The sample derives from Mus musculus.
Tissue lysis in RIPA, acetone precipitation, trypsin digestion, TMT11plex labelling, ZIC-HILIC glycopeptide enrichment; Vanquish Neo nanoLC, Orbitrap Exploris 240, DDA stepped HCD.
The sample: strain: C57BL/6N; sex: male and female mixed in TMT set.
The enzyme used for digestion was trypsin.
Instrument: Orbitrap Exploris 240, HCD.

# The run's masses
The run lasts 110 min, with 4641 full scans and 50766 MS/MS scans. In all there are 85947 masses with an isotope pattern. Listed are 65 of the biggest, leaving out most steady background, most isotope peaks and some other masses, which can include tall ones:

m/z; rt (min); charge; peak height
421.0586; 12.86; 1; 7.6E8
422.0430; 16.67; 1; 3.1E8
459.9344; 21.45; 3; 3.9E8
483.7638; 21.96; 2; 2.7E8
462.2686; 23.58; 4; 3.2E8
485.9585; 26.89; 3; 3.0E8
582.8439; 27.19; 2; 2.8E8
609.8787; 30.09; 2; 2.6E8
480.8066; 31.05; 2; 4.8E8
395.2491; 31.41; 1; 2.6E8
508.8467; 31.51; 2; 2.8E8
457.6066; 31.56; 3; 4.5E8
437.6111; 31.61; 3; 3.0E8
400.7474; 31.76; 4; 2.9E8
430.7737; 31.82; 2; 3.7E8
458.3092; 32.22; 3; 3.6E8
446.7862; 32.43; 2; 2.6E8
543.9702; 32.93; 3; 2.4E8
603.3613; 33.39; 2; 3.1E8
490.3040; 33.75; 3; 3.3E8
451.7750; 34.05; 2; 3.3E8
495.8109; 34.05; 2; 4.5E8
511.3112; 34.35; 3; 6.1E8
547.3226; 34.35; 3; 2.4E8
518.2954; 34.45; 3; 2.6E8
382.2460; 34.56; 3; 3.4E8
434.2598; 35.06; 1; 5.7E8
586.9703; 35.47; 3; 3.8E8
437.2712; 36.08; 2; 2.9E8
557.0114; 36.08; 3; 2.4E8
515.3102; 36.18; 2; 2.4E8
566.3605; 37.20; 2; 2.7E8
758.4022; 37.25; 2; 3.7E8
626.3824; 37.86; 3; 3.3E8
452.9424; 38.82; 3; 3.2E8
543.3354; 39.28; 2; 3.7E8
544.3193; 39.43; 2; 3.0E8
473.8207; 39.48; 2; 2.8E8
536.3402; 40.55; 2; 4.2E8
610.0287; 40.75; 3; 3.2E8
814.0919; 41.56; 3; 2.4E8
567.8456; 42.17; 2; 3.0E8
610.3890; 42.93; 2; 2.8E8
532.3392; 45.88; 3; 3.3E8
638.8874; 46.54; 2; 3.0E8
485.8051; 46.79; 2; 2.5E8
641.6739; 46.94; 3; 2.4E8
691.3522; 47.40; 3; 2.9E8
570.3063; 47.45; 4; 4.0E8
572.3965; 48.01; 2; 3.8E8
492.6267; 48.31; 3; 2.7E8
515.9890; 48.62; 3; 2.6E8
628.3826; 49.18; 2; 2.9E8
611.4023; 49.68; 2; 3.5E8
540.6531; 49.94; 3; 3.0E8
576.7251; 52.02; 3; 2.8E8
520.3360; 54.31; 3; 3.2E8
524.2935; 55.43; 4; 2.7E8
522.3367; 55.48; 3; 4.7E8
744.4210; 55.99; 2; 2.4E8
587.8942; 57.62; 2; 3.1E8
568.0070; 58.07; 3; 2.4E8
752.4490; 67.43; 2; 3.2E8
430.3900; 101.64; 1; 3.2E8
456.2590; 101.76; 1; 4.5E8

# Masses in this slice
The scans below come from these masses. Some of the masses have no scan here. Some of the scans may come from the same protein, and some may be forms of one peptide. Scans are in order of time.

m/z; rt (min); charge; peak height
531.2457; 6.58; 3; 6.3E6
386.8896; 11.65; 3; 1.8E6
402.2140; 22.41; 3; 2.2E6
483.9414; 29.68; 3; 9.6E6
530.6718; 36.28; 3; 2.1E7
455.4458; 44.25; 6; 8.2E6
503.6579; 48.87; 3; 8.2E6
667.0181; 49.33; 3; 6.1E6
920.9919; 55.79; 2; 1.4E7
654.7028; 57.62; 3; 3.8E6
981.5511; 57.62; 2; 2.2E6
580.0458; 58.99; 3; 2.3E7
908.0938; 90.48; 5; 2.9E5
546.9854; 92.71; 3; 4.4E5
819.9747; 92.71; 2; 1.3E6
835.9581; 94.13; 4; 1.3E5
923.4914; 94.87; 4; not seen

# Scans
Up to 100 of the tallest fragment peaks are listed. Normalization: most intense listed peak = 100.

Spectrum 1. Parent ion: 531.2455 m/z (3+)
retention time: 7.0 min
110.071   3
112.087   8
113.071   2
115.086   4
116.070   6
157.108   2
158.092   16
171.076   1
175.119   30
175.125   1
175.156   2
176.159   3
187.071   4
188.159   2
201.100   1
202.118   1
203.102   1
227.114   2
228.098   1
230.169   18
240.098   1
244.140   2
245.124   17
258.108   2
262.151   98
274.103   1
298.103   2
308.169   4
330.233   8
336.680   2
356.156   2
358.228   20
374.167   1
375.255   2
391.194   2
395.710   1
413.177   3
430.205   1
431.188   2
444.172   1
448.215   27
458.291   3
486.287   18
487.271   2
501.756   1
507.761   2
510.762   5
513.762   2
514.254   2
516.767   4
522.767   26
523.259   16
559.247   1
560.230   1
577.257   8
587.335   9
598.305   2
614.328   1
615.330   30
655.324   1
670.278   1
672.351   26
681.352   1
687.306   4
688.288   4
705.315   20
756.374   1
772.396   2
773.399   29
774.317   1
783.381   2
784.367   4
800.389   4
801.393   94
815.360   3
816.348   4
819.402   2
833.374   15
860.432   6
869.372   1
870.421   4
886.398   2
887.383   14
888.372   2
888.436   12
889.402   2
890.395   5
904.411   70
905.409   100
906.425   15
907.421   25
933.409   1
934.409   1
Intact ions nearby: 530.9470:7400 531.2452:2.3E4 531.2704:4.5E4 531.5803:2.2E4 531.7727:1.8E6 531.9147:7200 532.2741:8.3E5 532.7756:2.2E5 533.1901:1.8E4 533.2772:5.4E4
Call: unidentified
Seems to contain ions of: [TMT6plex]-QQEGESR [z=2] - 175.119 -> y1 | 262.151 -> y2 | 391.194 -> y3 | 448.215 -> y4 | 486.287 -> b2 | 577.257 -> y5 | 615.330 -> b3 | 672.351 -> b4 | 705.315 -> y6 | 801.393 -> b5

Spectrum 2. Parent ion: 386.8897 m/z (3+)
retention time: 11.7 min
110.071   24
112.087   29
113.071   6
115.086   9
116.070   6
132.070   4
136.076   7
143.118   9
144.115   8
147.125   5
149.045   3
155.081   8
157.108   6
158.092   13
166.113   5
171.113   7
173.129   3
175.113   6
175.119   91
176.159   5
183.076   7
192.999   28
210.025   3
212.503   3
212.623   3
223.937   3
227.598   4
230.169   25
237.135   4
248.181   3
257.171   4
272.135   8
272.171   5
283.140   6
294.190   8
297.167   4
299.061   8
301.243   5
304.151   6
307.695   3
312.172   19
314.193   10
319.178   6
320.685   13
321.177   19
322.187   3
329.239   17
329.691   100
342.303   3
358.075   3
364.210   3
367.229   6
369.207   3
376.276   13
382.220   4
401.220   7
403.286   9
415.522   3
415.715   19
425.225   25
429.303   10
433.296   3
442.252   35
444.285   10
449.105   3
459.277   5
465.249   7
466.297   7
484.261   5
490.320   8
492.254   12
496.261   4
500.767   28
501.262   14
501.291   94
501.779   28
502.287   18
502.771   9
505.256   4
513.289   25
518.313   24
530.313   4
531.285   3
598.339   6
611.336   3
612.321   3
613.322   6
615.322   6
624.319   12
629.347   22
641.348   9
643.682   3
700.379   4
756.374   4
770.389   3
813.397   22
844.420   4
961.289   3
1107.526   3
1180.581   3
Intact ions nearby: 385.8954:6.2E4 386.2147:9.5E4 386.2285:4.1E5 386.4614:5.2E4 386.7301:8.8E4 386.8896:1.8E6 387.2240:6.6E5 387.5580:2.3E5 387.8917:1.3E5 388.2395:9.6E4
Call: [TMT6plex]-VGDQAQRR (confident)
Matched peaks: 329.691 -> y5++ | 501.291 -> b3 | 175.119 -> y1 | 442.252 -> y3-NH3 | 112.087 -> imm(R-NH3) | 513.289 -> y4-NH3 | 230.169 -> cleaved tag | 629.347 -> b4 | 813.397 -> y7-NH3 | 321.177 -> y5-NH3++ | 415.715 -> y7++ | 329.239 -> b1 | 158.092 -> y1-NH3 | 314.193 -> y2-NH3 | 641.348 -> y5-NH3 | 157.108 -> y1-H2O | 166.113 -> y2++ | 484.261 -> b7-NH3++ | 301.243 -> a1 | 459.277 -> y3 | 530.313 -> y4 | 756.374 -> y6-NH3 | 700.379 -> b5 | 611.336 -> b4-H2O | 612.321 -> b4-NH3

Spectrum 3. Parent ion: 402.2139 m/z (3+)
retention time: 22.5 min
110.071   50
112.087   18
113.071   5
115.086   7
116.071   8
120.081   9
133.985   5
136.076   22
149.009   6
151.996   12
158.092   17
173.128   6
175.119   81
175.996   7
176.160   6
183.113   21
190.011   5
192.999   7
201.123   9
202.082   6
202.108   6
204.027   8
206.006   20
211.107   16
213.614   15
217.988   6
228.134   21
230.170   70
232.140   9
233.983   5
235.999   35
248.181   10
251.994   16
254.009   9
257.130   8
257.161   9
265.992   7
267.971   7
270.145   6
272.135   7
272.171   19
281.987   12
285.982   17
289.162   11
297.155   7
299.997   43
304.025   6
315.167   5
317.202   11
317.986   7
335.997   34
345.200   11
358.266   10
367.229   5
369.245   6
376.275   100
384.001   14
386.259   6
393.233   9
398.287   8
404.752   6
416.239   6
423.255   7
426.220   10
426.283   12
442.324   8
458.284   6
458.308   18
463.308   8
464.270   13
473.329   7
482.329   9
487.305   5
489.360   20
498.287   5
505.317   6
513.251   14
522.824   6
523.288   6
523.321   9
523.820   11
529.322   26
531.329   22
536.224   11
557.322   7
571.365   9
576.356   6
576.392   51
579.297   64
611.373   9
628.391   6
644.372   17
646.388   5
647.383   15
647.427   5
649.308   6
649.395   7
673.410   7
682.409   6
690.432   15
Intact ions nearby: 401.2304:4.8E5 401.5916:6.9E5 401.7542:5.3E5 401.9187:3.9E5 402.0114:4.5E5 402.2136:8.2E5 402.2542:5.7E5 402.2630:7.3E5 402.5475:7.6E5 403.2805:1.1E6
Call: [TMT6plex]-YADLSHNR (confident)
Matched peaks: 175.119 -> y1 | 230.170 -> cleaved tag | 579.297 -> b3 | 110.071 -> imm(H) | 136.076 -> imm(Y) | 112.087 -> imm(R-NH3) | 158.092 -> y1-NH3 | 213.614 -> y3++ | 513.251 -> y4 | 464.270 -> b2 | 289.162 -> y2 | 426.220 -> y3 | 393.233 -> b1 | 257.130 -> y4++ | 272.135 -> y2-NH3

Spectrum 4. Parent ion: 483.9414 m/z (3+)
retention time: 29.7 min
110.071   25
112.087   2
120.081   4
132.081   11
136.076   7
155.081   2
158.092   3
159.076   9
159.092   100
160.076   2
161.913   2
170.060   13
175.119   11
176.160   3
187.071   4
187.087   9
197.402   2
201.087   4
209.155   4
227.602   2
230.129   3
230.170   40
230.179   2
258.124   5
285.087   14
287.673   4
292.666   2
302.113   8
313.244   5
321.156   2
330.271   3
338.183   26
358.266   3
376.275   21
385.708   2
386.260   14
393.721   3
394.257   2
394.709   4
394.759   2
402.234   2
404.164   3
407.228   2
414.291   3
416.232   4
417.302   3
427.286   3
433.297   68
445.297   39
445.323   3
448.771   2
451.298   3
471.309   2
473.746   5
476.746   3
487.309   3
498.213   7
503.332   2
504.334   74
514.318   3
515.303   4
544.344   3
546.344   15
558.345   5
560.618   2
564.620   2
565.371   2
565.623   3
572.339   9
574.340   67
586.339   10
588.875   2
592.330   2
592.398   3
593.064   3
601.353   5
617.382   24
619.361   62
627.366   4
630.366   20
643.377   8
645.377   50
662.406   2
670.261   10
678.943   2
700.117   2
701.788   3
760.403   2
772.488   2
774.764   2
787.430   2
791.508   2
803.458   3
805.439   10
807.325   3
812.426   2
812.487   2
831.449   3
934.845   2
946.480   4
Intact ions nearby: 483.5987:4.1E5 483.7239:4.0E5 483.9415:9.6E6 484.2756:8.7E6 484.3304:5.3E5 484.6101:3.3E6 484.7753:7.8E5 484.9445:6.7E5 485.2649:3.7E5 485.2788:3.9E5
Call: no peptide assigned

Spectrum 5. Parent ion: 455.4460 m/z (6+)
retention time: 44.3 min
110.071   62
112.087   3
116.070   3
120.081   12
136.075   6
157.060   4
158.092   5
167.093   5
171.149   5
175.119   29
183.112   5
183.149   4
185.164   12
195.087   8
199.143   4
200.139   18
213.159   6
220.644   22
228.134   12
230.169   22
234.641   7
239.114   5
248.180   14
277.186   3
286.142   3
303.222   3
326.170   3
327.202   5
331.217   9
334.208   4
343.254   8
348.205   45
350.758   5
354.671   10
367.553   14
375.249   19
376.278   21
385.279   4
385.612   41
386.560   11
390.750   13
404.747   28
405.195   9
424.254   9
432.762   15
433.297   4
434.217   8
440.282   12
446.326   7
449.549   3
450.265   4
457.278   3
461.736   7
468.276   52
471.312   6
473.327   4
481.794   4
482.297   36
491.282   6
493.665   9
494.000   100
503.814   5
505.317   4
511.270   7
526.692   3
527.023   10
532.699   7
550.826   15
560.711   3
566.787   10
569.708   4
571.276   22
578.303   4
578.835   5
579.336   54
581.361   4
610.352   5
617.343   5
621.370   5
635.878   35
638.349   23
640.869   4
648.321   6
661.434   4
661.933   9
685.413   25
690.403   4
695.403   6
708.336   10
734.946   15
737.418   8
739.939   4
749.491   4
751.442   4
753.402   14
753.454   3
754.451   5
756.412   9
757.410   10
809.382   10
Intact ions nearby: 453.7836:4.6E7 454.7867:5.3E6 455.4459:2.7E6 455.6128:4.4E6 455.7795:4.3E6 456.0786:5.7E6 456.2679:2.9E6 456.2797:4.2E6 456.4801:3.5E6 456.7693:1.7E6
Call: [TMT6plex]-LK[TMT6plex]PK[TMT6plex]PIDVQVITHHMQR (confident)
Matched peaks: 494.000 -> b7+++ | 110.071 -> imm(H) | 385.612 -> b4+++ | 175.119 -> y1 | 571.276 -> y4 | 230.169 -> cleaved tag | 809.382 -> y6 | 566.787 -> y9-NH3++ | 354.671 -> y5++ | 708.336 -> y5 | 527.023 -> b8+++ | 405.195 -> y6++ | 434.217 -> y3 | 343.254 -> b1 | 461.736 -> y7++ | 511.270 -> y8++ | 350.758 -> b2++ | 158.092 -> y1-NH3 | 327.202 -> internal VQV | 569.708 -> b9+++ | 286.142 -> y4++ | 326.170 -> internal PID | 112.087 -> imm(R-NH3)

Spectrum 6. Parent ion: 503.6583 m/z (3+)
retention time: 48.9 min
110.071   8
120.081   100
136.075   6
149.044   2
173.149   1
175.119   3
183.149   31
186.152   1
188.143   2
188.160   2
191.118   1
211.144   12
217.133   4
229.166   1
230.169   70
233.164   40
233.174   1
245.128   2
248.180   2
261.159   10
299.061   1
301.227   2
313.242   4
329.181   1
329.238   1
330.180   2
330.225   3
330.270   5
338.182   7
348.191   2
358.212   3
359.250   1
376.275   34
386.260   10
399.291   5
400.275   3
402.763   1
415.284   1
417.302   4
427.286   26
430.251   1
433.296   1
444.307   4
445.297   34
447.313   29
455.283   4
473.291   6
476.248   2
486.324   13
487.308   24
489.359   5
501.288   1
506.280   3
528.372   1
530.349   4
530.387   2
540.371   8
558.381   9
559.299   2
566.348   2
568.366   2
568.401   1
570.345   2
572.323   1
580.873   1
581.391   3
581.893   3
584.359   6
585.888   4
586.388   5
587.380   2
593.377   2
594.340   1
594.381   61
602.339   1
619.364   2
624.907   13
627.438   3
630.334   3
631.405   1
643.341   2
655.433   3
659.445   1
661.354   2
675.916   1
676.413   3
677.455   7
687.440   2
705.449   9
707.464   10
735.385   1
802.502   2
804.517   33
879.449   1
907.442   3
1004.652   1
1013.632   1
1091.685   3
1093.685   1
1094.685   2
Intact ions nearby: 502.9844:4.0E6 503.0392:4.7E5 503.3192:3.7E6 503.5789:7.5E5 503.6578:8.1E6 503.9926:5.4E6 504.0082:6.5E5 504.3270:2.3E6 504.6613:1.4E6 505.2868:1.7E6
Call: FLSK[TMT6plex]PIFAK[TMT6plex] (confident)
Matched peaks: 120.081 -> imm(F) | 230.169 -> cleaved tag | 594.381 -> y3 | 233.164 -> a2 | 376.275 -> y1 | 445.297 -> internal SK[TMT6plex] | 804.517 -> y5 | 183.149 -> internal PI-CO | 447.313 -> y2 | 427.286 -> internal SK[TMT6plex]-H2O | 624.907 -> y7++ | 211.144 -> internal PI | 261.159 -> b2 | 707.464 -> y4 | 705.449 -> b4 | 558.381 -> internal LSK[TMT6plex] | 540.371 -> internal LSK[TMT6plex]-H2O | 677.455 -> a4 | 417.302 -> internal SK[TMT6plex]-CO | 581.893 -> y6++ 13C | 581.391 -> y6++ | 655.433 -> internal LSK[TMT6plex]P | 358.212 -> internal PIF | 687.440 -> b4-H2O | 330.180 -> b3-H2O | 802.502 -> b5 | 348.191 -> b3 | 359.250 -> y1-NH3 | 568.401 -> internal K[TMT6plex]PI | 402.763 -> y5++

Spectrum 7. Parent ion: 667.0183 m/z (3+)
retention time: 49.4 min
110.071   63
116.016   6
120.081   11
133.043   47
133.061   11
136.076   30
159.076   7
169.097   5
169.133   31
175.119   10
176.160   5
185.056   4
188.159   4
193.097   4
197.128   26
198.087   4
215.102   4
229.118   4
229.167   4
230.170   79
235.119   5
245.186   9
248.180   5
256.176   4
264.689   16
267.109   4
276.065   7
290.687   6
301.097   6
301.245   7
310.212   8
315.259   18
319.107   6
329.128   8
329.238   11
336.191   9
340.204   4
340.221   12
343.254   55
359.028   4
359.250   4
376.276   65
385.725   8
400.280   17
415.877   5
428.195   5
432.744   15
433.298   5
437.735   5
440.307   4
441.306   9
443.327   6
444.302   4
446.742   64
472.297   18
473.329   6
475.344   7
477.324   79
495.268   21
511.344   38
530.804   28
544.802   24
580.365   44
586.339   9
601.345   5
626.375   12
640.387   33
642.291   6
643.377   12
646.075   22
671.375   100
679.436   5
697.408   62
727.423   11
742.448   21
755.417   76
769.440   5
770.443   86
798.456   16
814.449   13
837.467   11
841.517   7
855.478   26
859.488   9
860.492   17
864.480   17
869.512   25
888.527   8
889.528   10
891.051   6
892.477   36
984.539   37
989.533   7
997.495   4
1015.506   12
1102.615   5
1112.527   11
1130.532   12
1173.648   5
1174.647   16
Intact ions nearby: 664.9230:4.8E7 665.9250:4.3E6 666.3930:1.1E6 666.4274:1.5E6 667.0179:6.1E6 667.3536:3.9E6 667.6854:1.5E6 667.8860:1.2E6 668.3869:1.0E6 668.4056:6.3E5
Call: [TMT6plex]-LPAC[Carbamidomethyl]VVDC[Carbamidomethyl]GTGYTK[TMT6plex] (confident)
Matched peaks: 671.375 -> b4 | 770.443 -> b5 | 230.170 -> cleaved tag | 477.324 -> y2 | 376.276 -> y1 | 697.408 -> y4 | 343.254 -> b1 | 133.043 -> imm(C(cam)) | 511.344 -> b3 | 984.539 -> b7 | 640.387 -> y3 | 136.076 -> imm(Y) | 855.478 -> y6 | 869.512 -> b6 | 742.448 -> a5 | 315.259 -> a1 | 798.456 -> y5 | 643.377 -> a4 | 1130.532 -> y8 | 1015.506 -> y7 | 1112.527 -> y8-H2O | 837.467 -> y6-H2O | 329.128 -> internal PAC[Carbamidomethyl] | 841.517 -> a6 | 159.076 -> internal GT | 276.065 -> internal DC[Carbamidomethyl] | 642.291 -> internal PAC[Carbamidomethyl]VVD | 301.097 -> internal C[Carbamidomethyl]GT-H2O | 319.107 -> internal C[Carbamidomethyl]GT | 428.195 -> internal PAC[Carbamidomethyl]V | 169.097 -> internal PA | 440.307 -> b2 | 997.495 -> y7-H2O | 215.102 -> internal VD | 340.204 -> y4-H2O++ | 359.250 -> y1-NH3

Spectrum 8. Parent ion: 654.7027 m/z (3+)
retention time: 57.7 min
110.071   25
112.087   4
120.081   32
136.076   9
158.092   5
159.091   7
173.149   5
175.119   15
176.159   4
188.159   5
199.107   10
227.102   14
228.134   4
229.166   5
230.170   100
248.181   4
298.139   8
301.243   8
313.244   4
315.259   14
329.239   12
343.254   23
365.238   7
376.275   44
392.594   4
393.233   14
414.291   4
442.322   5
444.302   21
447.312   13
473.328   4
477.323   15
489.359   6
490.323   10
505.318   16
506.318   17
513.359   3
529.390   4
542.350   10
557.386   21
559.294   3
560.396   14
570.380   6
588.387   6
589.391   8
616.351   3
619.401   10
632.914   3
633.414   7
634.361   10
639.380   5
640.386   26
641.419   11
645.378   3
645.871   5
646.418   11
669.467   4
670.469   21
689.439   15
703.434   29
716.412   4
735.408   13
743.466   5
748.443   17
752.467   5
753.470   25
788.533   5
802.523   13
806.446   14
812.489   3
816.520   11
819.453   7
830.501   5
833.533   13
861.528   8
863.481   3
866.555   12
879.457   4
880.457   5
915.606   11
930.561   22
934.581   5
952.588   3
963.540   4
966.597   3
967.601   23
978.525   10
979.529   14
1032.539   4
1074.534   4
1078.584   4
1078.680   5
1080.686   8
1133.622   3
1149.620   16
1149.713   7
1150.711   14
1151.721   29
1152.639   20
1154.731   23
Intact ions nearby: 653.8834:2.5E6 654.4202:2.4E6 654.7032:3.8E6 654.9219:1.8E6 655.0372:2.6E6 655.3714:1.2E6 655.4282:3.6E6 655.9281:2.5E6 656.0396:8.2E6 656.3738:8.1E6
Call: [TMT6plex]-IFVGGLNPEATEEK[TMT6plex] (confident)
Matched peaks: 230.170 -> cleaved tag | 376.275 -> y1 | 120.081 -> imm(F) | 703.434 -> b5 | 343.254 -> b1 | 930.561 -> b7 | 505.318 -> y2 | 806.446 -> y5 | 315.259 -> a1 | 735.408 -> y4 | 816.520 -> b6 | 646.418 -> b4 | 634.361 -> y3 | 490.323 -> b2 | 589.391 -> b3 | 298.139 -> internal PEA | 228.134 -> internal GGL | 1032.539 -> y7 | 616.351 -> y3-H2O
Another precursor seems to contribute: [TMT6plex]-LTILYTK[TMT6plex] [z=2] - 444.302 -> b2 | 477.323 -> y2 | 557.386 -> b3 | 640.386 -> y3 | 670.469 -> b4 | 753.470 -> y4 | 833.533 -> b5 | 866.555 -> y5 | 934.581 -> b6 | 967.601 -> y6

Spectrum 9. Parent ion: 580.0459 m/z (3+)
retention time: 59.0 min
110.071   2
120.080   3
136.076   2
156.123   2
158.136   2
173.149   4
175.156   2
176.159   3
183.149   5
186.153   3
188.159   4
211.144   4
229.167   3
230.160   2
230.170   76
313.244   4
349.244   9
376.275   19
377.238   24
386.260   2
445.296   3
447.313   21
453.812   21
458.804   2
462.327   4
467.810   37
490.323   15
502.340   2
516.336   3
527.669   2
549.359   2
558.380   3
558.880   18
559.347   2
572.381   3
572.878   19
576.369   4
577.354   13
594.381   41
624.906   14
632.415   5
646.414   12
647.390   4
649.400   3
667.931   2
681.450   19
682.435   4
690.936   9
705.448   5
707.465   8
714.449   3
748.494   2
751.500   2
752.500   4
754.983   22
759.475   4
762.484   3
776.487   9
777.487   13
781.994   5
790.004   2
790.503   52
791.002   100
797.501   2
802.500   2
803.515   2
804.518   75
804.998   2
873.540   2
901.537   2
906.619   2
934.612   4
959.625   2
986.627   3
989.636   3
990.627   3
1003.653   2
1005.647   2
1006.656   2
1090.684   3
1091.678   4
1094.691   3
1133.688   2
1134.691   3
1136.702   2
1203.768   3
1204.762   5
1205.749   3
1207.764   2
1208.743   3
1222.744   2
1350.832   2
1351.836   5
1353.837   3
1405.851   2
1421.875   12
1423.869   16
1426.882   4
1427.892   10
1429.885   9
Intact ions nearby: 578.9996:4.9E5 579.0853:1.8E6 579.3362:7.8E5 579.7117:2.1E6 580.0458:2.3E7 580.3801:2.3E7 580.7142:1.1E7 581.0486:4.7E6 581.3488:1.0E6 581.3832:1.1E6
Relative to scan 6, this peptide measures about 229.16 Da heavier. Recurring here: scan 6's y1, y2, y3, y4, y5 and y7++. Moved by the same mass: scan 6's b2 to 490.323, b3 to 577.354, b4 to 934.612.
Call: [TMT6plex]-FLSK[TMT6plex]PIFAK[TMT6plex] (confident)
Matched peaks: 230.170 -> cleaved tag | 804.518 -> y5 | 594.381 -> y3 | 467.810 -> b4++ | 377.238 -> b1 | 447.313 -> y2 | 572.878 -> b6++ | 681.450 -> y8++ | 376.275 -> y1 | 490.323 -> b2 | 624.906 -> y7++ | 577.354 -> b3 | 646.414 -> b7++ | 349.244 -> a1 | 707.465 -> y4 | 462.327 -> a2 | 934.612 -> b4 | 576.369 -> y3-H2O | 558.380 -> internal LSK[TMT6plex] | 516.336 -> b5++ | 120.080 -> imm(F) | 559.347 -> b3-H2O | 906.619 -> a4 | 549.359 -> a3 | 458.804 -> b4-H2O++

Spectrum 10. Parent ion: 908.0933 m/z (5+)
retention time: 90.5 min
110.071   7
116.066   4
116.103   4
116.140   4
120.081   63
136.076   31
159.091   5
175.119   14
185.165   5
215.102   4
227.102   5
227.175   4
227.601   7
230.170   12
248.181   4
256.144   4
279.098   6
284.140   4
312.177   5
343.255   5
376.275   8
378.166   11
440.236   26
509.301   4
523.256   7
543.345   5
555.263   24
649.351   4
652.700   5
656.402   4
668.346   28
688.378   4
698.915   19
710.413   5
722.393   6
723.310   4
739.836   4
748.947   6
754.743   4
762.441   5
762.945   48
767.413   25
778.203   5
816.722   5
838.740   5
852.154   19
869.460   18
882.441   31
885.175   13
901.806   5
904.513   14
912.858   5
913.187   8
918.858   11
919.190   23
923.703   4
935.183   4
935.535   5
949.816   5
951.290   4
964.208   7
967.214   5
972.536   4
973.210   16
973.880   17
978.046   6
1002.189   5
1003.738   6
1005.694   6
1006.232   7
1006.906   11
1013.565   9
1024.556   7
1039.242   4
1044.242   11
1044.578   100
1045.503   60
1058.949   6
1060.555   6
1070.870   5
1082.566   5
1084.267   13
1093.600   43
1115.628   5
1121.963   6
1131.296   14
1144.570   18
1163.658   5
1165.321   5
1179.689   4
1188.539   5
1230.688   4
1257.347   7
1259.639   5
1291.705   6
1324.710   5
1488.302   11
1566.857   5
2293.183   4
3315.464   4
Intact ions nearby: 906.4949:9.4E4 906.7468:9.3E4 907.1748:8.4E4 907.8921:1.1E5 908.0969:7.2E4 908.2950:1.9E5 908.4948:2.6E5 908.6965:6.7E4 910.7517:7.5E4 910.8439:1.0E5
Call: [TMT6plex]-LYSEFLGK[TMT6plex]QPWFAGNK[TMT6plex]VTYVDFLVYDVLDQHR picked at isotope +1 (probable); alternatively [TMT6plex]-LYSEFLGK[TMT6plex]QPWFAGN[Deamidated]K[TMT6plex]VTYVDFLVYDVLDQHR (unlikely)
Matched peaks for the leading candidate: 1044.578 -> b21+++ | 120.081 -> imm(F) | 1045.503 -> y8 | 762.945 -> b9++ | 1093.600 -> b22+++ | 136.076 -> imm(Y) | 882.441 -> y7 | 668.346 -> y5 | 440.236 -> y3 | 767.413 -> y6 | 555.263 -> y4 | 919.190 -> b18+++ 13C | 852.154 -> b16+++ | 698.915 -> b8++ | 1144.570 -> y9 | 869.460 -> b5 | 973.210 -> b19+++ | 904.513 -> b11++ | 1131.296 -> b23+++ | 175.119 -> y1 | 885.175 -> b17+++ | 230.170 -> cleaved tag | 378.166 -> internal YVD | 918.858 -> b18+++ | 1013.565 -> b13++ | 523.256 -> y8++ | 1006.232 -> b20+++ | 110.071 -> imm(H) | 722.393 -> b4 | 279.098 -> internal YD | 978.046 -> b12++ | 312.177 -> y2 | 159.091 -> imm(W) | 343.255 -> b1 | 543.345 -> internal GK[TMT6plex]Q | 284.140 -> internal PW | 215.102 -> internal VD | 256.144 -> internal PW-CO

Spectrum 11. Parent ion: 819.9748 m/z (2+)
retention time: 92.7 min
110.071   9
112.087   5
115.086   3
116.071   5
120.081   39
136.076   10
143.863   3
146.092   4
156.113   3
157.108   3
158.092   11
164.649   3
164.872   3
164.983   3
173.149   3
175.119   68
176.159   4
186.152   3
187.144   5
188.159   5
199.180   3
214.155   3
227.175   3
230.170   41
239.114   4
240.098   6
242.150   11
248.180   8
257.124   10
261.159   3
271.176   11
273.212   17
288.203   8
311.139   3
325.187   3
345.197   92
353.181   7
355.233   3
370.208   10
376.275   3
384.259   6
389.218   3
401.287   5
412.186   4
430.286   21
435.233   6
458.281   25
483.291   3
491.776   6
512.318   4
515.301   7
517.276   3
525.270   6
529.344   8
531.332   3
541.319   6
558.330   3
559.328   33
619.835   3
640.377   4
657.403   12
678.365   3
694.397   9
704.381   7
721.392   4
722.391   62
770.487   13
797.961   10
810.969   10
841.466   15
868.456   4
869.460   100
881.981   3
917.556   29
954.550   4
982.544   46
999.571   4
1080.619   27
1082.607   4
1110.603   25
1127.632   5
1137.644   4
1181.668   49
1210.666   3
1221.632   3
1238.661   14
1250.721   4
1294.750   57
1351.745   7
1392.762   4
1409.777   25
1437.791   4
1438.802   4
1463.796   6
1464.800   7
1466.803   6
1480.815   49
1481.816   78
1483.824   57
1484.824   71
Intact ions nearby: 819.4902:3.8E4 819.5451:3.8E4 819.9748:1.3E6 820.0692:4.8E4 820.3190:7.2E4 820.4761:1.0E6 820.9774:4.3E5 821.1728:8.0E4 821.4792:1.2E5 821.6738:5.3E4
Call: [TMT6plex]-DITYFIQQLLR (confident)
Matched peaks: 869.460 -> b5 | 345.197 -> b1 | 175.119 -> y1 | 722.391 -> b4 | 1294.750 -> y10 | 1181.668 -> y9 | 982.544 -> b6 | 230.170 -> cleaved tag | 120.081 -> imm(F) | 559.328 -> b3 | 917.556 -> y7 | 1080.619 -> y8 | 1110.603 -> b7 | 458.281 -> b2 | 430.286 -> a2 | 841.466 -> a5 | 1238.661 -> b8 | 770.487 -> y6 | 657.403 -> y5 | 242.150 -> internal IQ | 271.176 -> y2-NH3 | 158.092 -> y1-NH3 | 136.076 -> imm(Y) | 810.969 -> parent-H2O++ | 370.208 -> internal IQQ | 257.124 -> internal QQ | 694.397 -> a4 | 288.203 -> y2 | 529.344 -> y4 | 704.381 -> b4-H2O | 1351.745 -> b9 | 541.319 -> b3-H2O | 384.259 -> y3-NH3 | 525.270 -> internal ITYF | 401.287 -> y3 | 112.087 -> imm(R-NH3) | 954.550 -> a6 | 412.186 -> internal TYF | 640.377 -> y5-NH3 | 1082.607 -> a7 | 512.318 -> y4-NH3 | 531.332 -> a3 | 1210.666 -> a8 | 199.180 -> internal LL-CO | 311.139 -> internal YF | 355.233 -> internal QLL | 517.276 -> internal FIQQ | 389.218 -> internal FIQ | 157.108 -> y1-H2O | 483.291 -> internal IQQL | 214.155 -> internal IQ-CO | 261.159 -> internal FI | 227.175 -> internal LL | 1221.632 -> b8-NH3

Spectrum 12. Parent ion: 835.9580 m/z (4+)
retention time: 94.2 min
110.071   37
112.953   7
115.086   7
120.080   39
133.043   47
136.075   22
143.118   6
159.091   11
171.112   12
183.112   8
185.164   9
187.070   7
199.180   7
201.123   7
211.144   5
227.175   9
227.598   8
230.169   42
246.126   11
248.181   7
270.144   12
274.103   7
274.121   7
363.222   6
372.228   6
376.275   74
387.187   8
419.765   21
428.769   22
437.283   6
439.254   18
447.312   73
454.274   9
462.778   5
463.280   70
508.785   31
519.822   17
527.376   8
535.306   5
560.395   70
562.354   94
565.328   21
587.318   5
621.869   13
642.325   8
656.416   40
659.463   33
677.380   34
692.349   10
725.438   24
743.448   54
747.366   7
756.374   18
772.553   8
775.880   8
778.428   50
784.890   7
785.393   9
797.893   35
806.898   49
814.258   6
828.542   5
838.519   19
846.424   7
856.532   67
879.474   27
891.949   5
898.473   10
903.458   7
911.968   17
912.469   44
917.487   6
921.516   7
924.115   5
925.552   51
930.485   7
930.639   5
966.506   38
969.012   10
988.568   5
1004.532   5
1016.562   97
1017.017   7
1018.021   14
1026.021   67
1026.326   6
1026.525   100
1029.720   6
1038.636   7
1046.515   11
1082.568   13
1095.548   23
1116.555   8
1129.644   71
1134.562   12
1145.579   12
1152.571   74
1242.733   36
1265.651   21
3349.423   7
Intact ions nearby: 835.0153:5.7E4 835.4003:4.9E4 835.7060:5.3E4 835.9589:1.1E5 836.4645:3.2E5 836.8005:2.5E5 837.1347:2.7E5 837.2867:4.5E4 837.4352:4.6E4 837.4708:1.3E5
Call: [TMT6plex]-AAYSFYNVHTQTPLLDLMSDALVLAK[TMT6plex] picked at isotope +1 (confident)
Matched peaks: 1026.525 -> b16++ 13C | 376.275 -> y1 | 447.312 -> y2 | 560.395 -> y3 | 1026.021 -> b16++ | 806.898 -> b12++ | 912.469 -> b14++ 13C | 230.169 -> cleaved tag | 120.080 -> imm(F) | 110.071 -> imm(H) | 797.893 -> b12-H2O++ | 659.463 -> y4 | 136.075 -> imm(Y) | 439.254 -> internal PLLD | 756.374 -> b11++ | 911.968 -> b14++ | 1082.568 -> b17++ | 1145.579 -> b8 | 1046.515 -> b7 | 692.349 -> b10++ | 772.553 -> y5 | 387.187 -> internal SDAL | 903.458 -> b14-NH3++ | 747.366 -> b11-H2O++ | 846.424 -> b13-H2O++ | 1017.017 -> b16-H2O++ | 274.103 -> internal SDA | 535.306 -> b3

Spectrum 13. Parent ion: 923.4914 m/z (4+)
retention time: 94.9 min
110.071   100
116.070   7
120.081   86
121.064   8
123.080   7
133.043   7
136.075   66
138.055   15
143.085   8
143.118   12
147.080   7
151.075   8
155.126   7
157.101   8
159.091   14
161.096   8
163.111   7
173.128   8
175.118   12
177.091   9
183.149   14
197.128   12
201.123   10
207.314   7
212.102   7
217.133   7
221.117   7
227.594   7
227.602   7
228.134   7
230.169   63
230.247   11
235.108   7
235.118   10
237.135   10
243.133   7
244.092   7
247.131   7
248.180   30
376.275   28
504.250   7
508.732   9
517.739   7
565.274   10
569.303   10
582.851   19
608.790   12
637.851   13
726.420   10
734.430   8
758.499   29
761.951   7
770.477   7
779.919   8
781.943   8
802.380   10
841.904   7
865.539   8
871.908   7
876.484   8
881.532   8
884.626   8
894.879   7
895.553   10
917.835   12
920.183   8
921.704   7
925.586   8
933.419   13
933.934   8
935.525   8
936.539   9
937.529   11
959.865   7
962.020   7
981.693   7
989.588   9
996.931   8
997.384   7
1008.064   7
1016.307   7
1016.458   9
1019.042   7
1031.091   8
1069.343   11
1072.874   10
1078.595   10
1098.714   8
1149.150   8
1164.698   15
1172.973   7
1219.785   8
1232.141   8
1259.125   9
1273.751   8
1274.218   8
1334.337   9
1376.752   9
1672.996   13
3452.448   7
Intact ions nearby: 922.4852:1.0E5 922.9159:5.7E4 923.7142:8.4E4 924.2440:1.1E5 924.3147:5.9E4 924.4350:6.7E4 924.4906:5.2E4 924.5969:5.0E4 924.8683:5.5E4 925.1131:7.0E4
Call: [TMT6plex]-GGVDDEMTLSAYITMALLESSLPATHPVVSK[TMT6plex] (possible)
Matched peaks: 110.071 -> imm(H) | 136.075 -> imm(Y) | 230.169 -> cleaved tag | 758.499 -> y5 | 376.275 -> y1 | 582.851 -> y9++ | 1164.698 -> y9 | 933.419 -> b7 | 895.553 -> y6 | 726.420 -> y12++ | 802.380 -> b6 | 1016.458 -> b8-H2O | 920.183 -> y24+++ | 781.943 -> y13-H2O++

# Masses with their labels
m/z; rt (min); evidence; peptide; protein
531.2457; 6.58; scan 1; unassigned; -
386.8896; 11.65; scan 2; [TMT6plex]-VGDQAQRR; Actr3
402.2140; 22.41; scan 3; [TMT6plex]-YADLSHNR; Rars1
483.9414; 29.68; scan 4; unassigned; -
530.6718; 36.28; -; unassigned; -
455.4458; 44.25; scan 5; [TMT6plex]-LK[TMT6plex]PK[TMT6plex]PIDVQVITHHMQR; Actr3
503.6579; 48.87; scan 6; FLSK[TMT6plex]PIFAK[TMT6plex]; Gstm2
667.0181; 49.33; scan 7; [TMT6plex]-LPAC[Carbamidomethyl]VVDC[Carbamidomethyl]GTGYTK[TMT6plex]; Actr3
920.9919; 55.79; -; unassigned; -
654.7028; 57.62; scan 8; [TMT6plex]-IFVGGLNPEATEEK[TMT6plex]; Hnrnpab
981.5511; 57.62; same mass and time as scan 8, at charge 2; [TMT6plex]-IFVGGLNPEATEEK[TMT6plex]; Hnrnpab
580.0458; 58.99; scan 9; [TMT6plex]-FLSK[TMT6plex]PIFAK[TMT6plex]; Gstm2
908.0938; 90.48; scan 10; [TMT6plex]-LYSEFLGK[TMT6plex]QPWFAGNK[TMT6plex]VTYVDFLVYDVLDQHR picked at isotope +1; Gstm2
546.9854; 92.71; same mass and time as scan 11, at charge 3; [TMT6plex]-DITYFIQQLLR; Actr3 (or a close relative)
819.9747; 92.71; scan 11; [TMT6plex]-DITYFIQQLLR; Actr3 (or a close relative)
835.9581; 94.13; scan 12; [TMT6plex]-AAYSFYNVHTQTPLLDLMSDALVLAK[TMT6plex] picked at isotope +1; Nmt1
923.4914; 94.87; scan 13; [TMT6plex]-GGVDDEMTLSAYITMALLESSLPATHPVVSK[TMT6plex] (uncertain); Mug1, if the peptide is right

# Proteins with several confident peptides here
- Scans 2, 5, 7 and 11: 4 peptides of Actin-related protein 3 (Actr3, Q99JY9). These scans cover residues 5-18, 43-50, 199-209 and 358-374 of its 418 residues. 1 of the peptides could also come from a close relative.
- Scans 6, 9 and 10: 2 peptides of Glutathione S-transferase Mu 2 (Gstm2, P15626). These scans cover residues 137-168 and 203-211 of its 218 residues.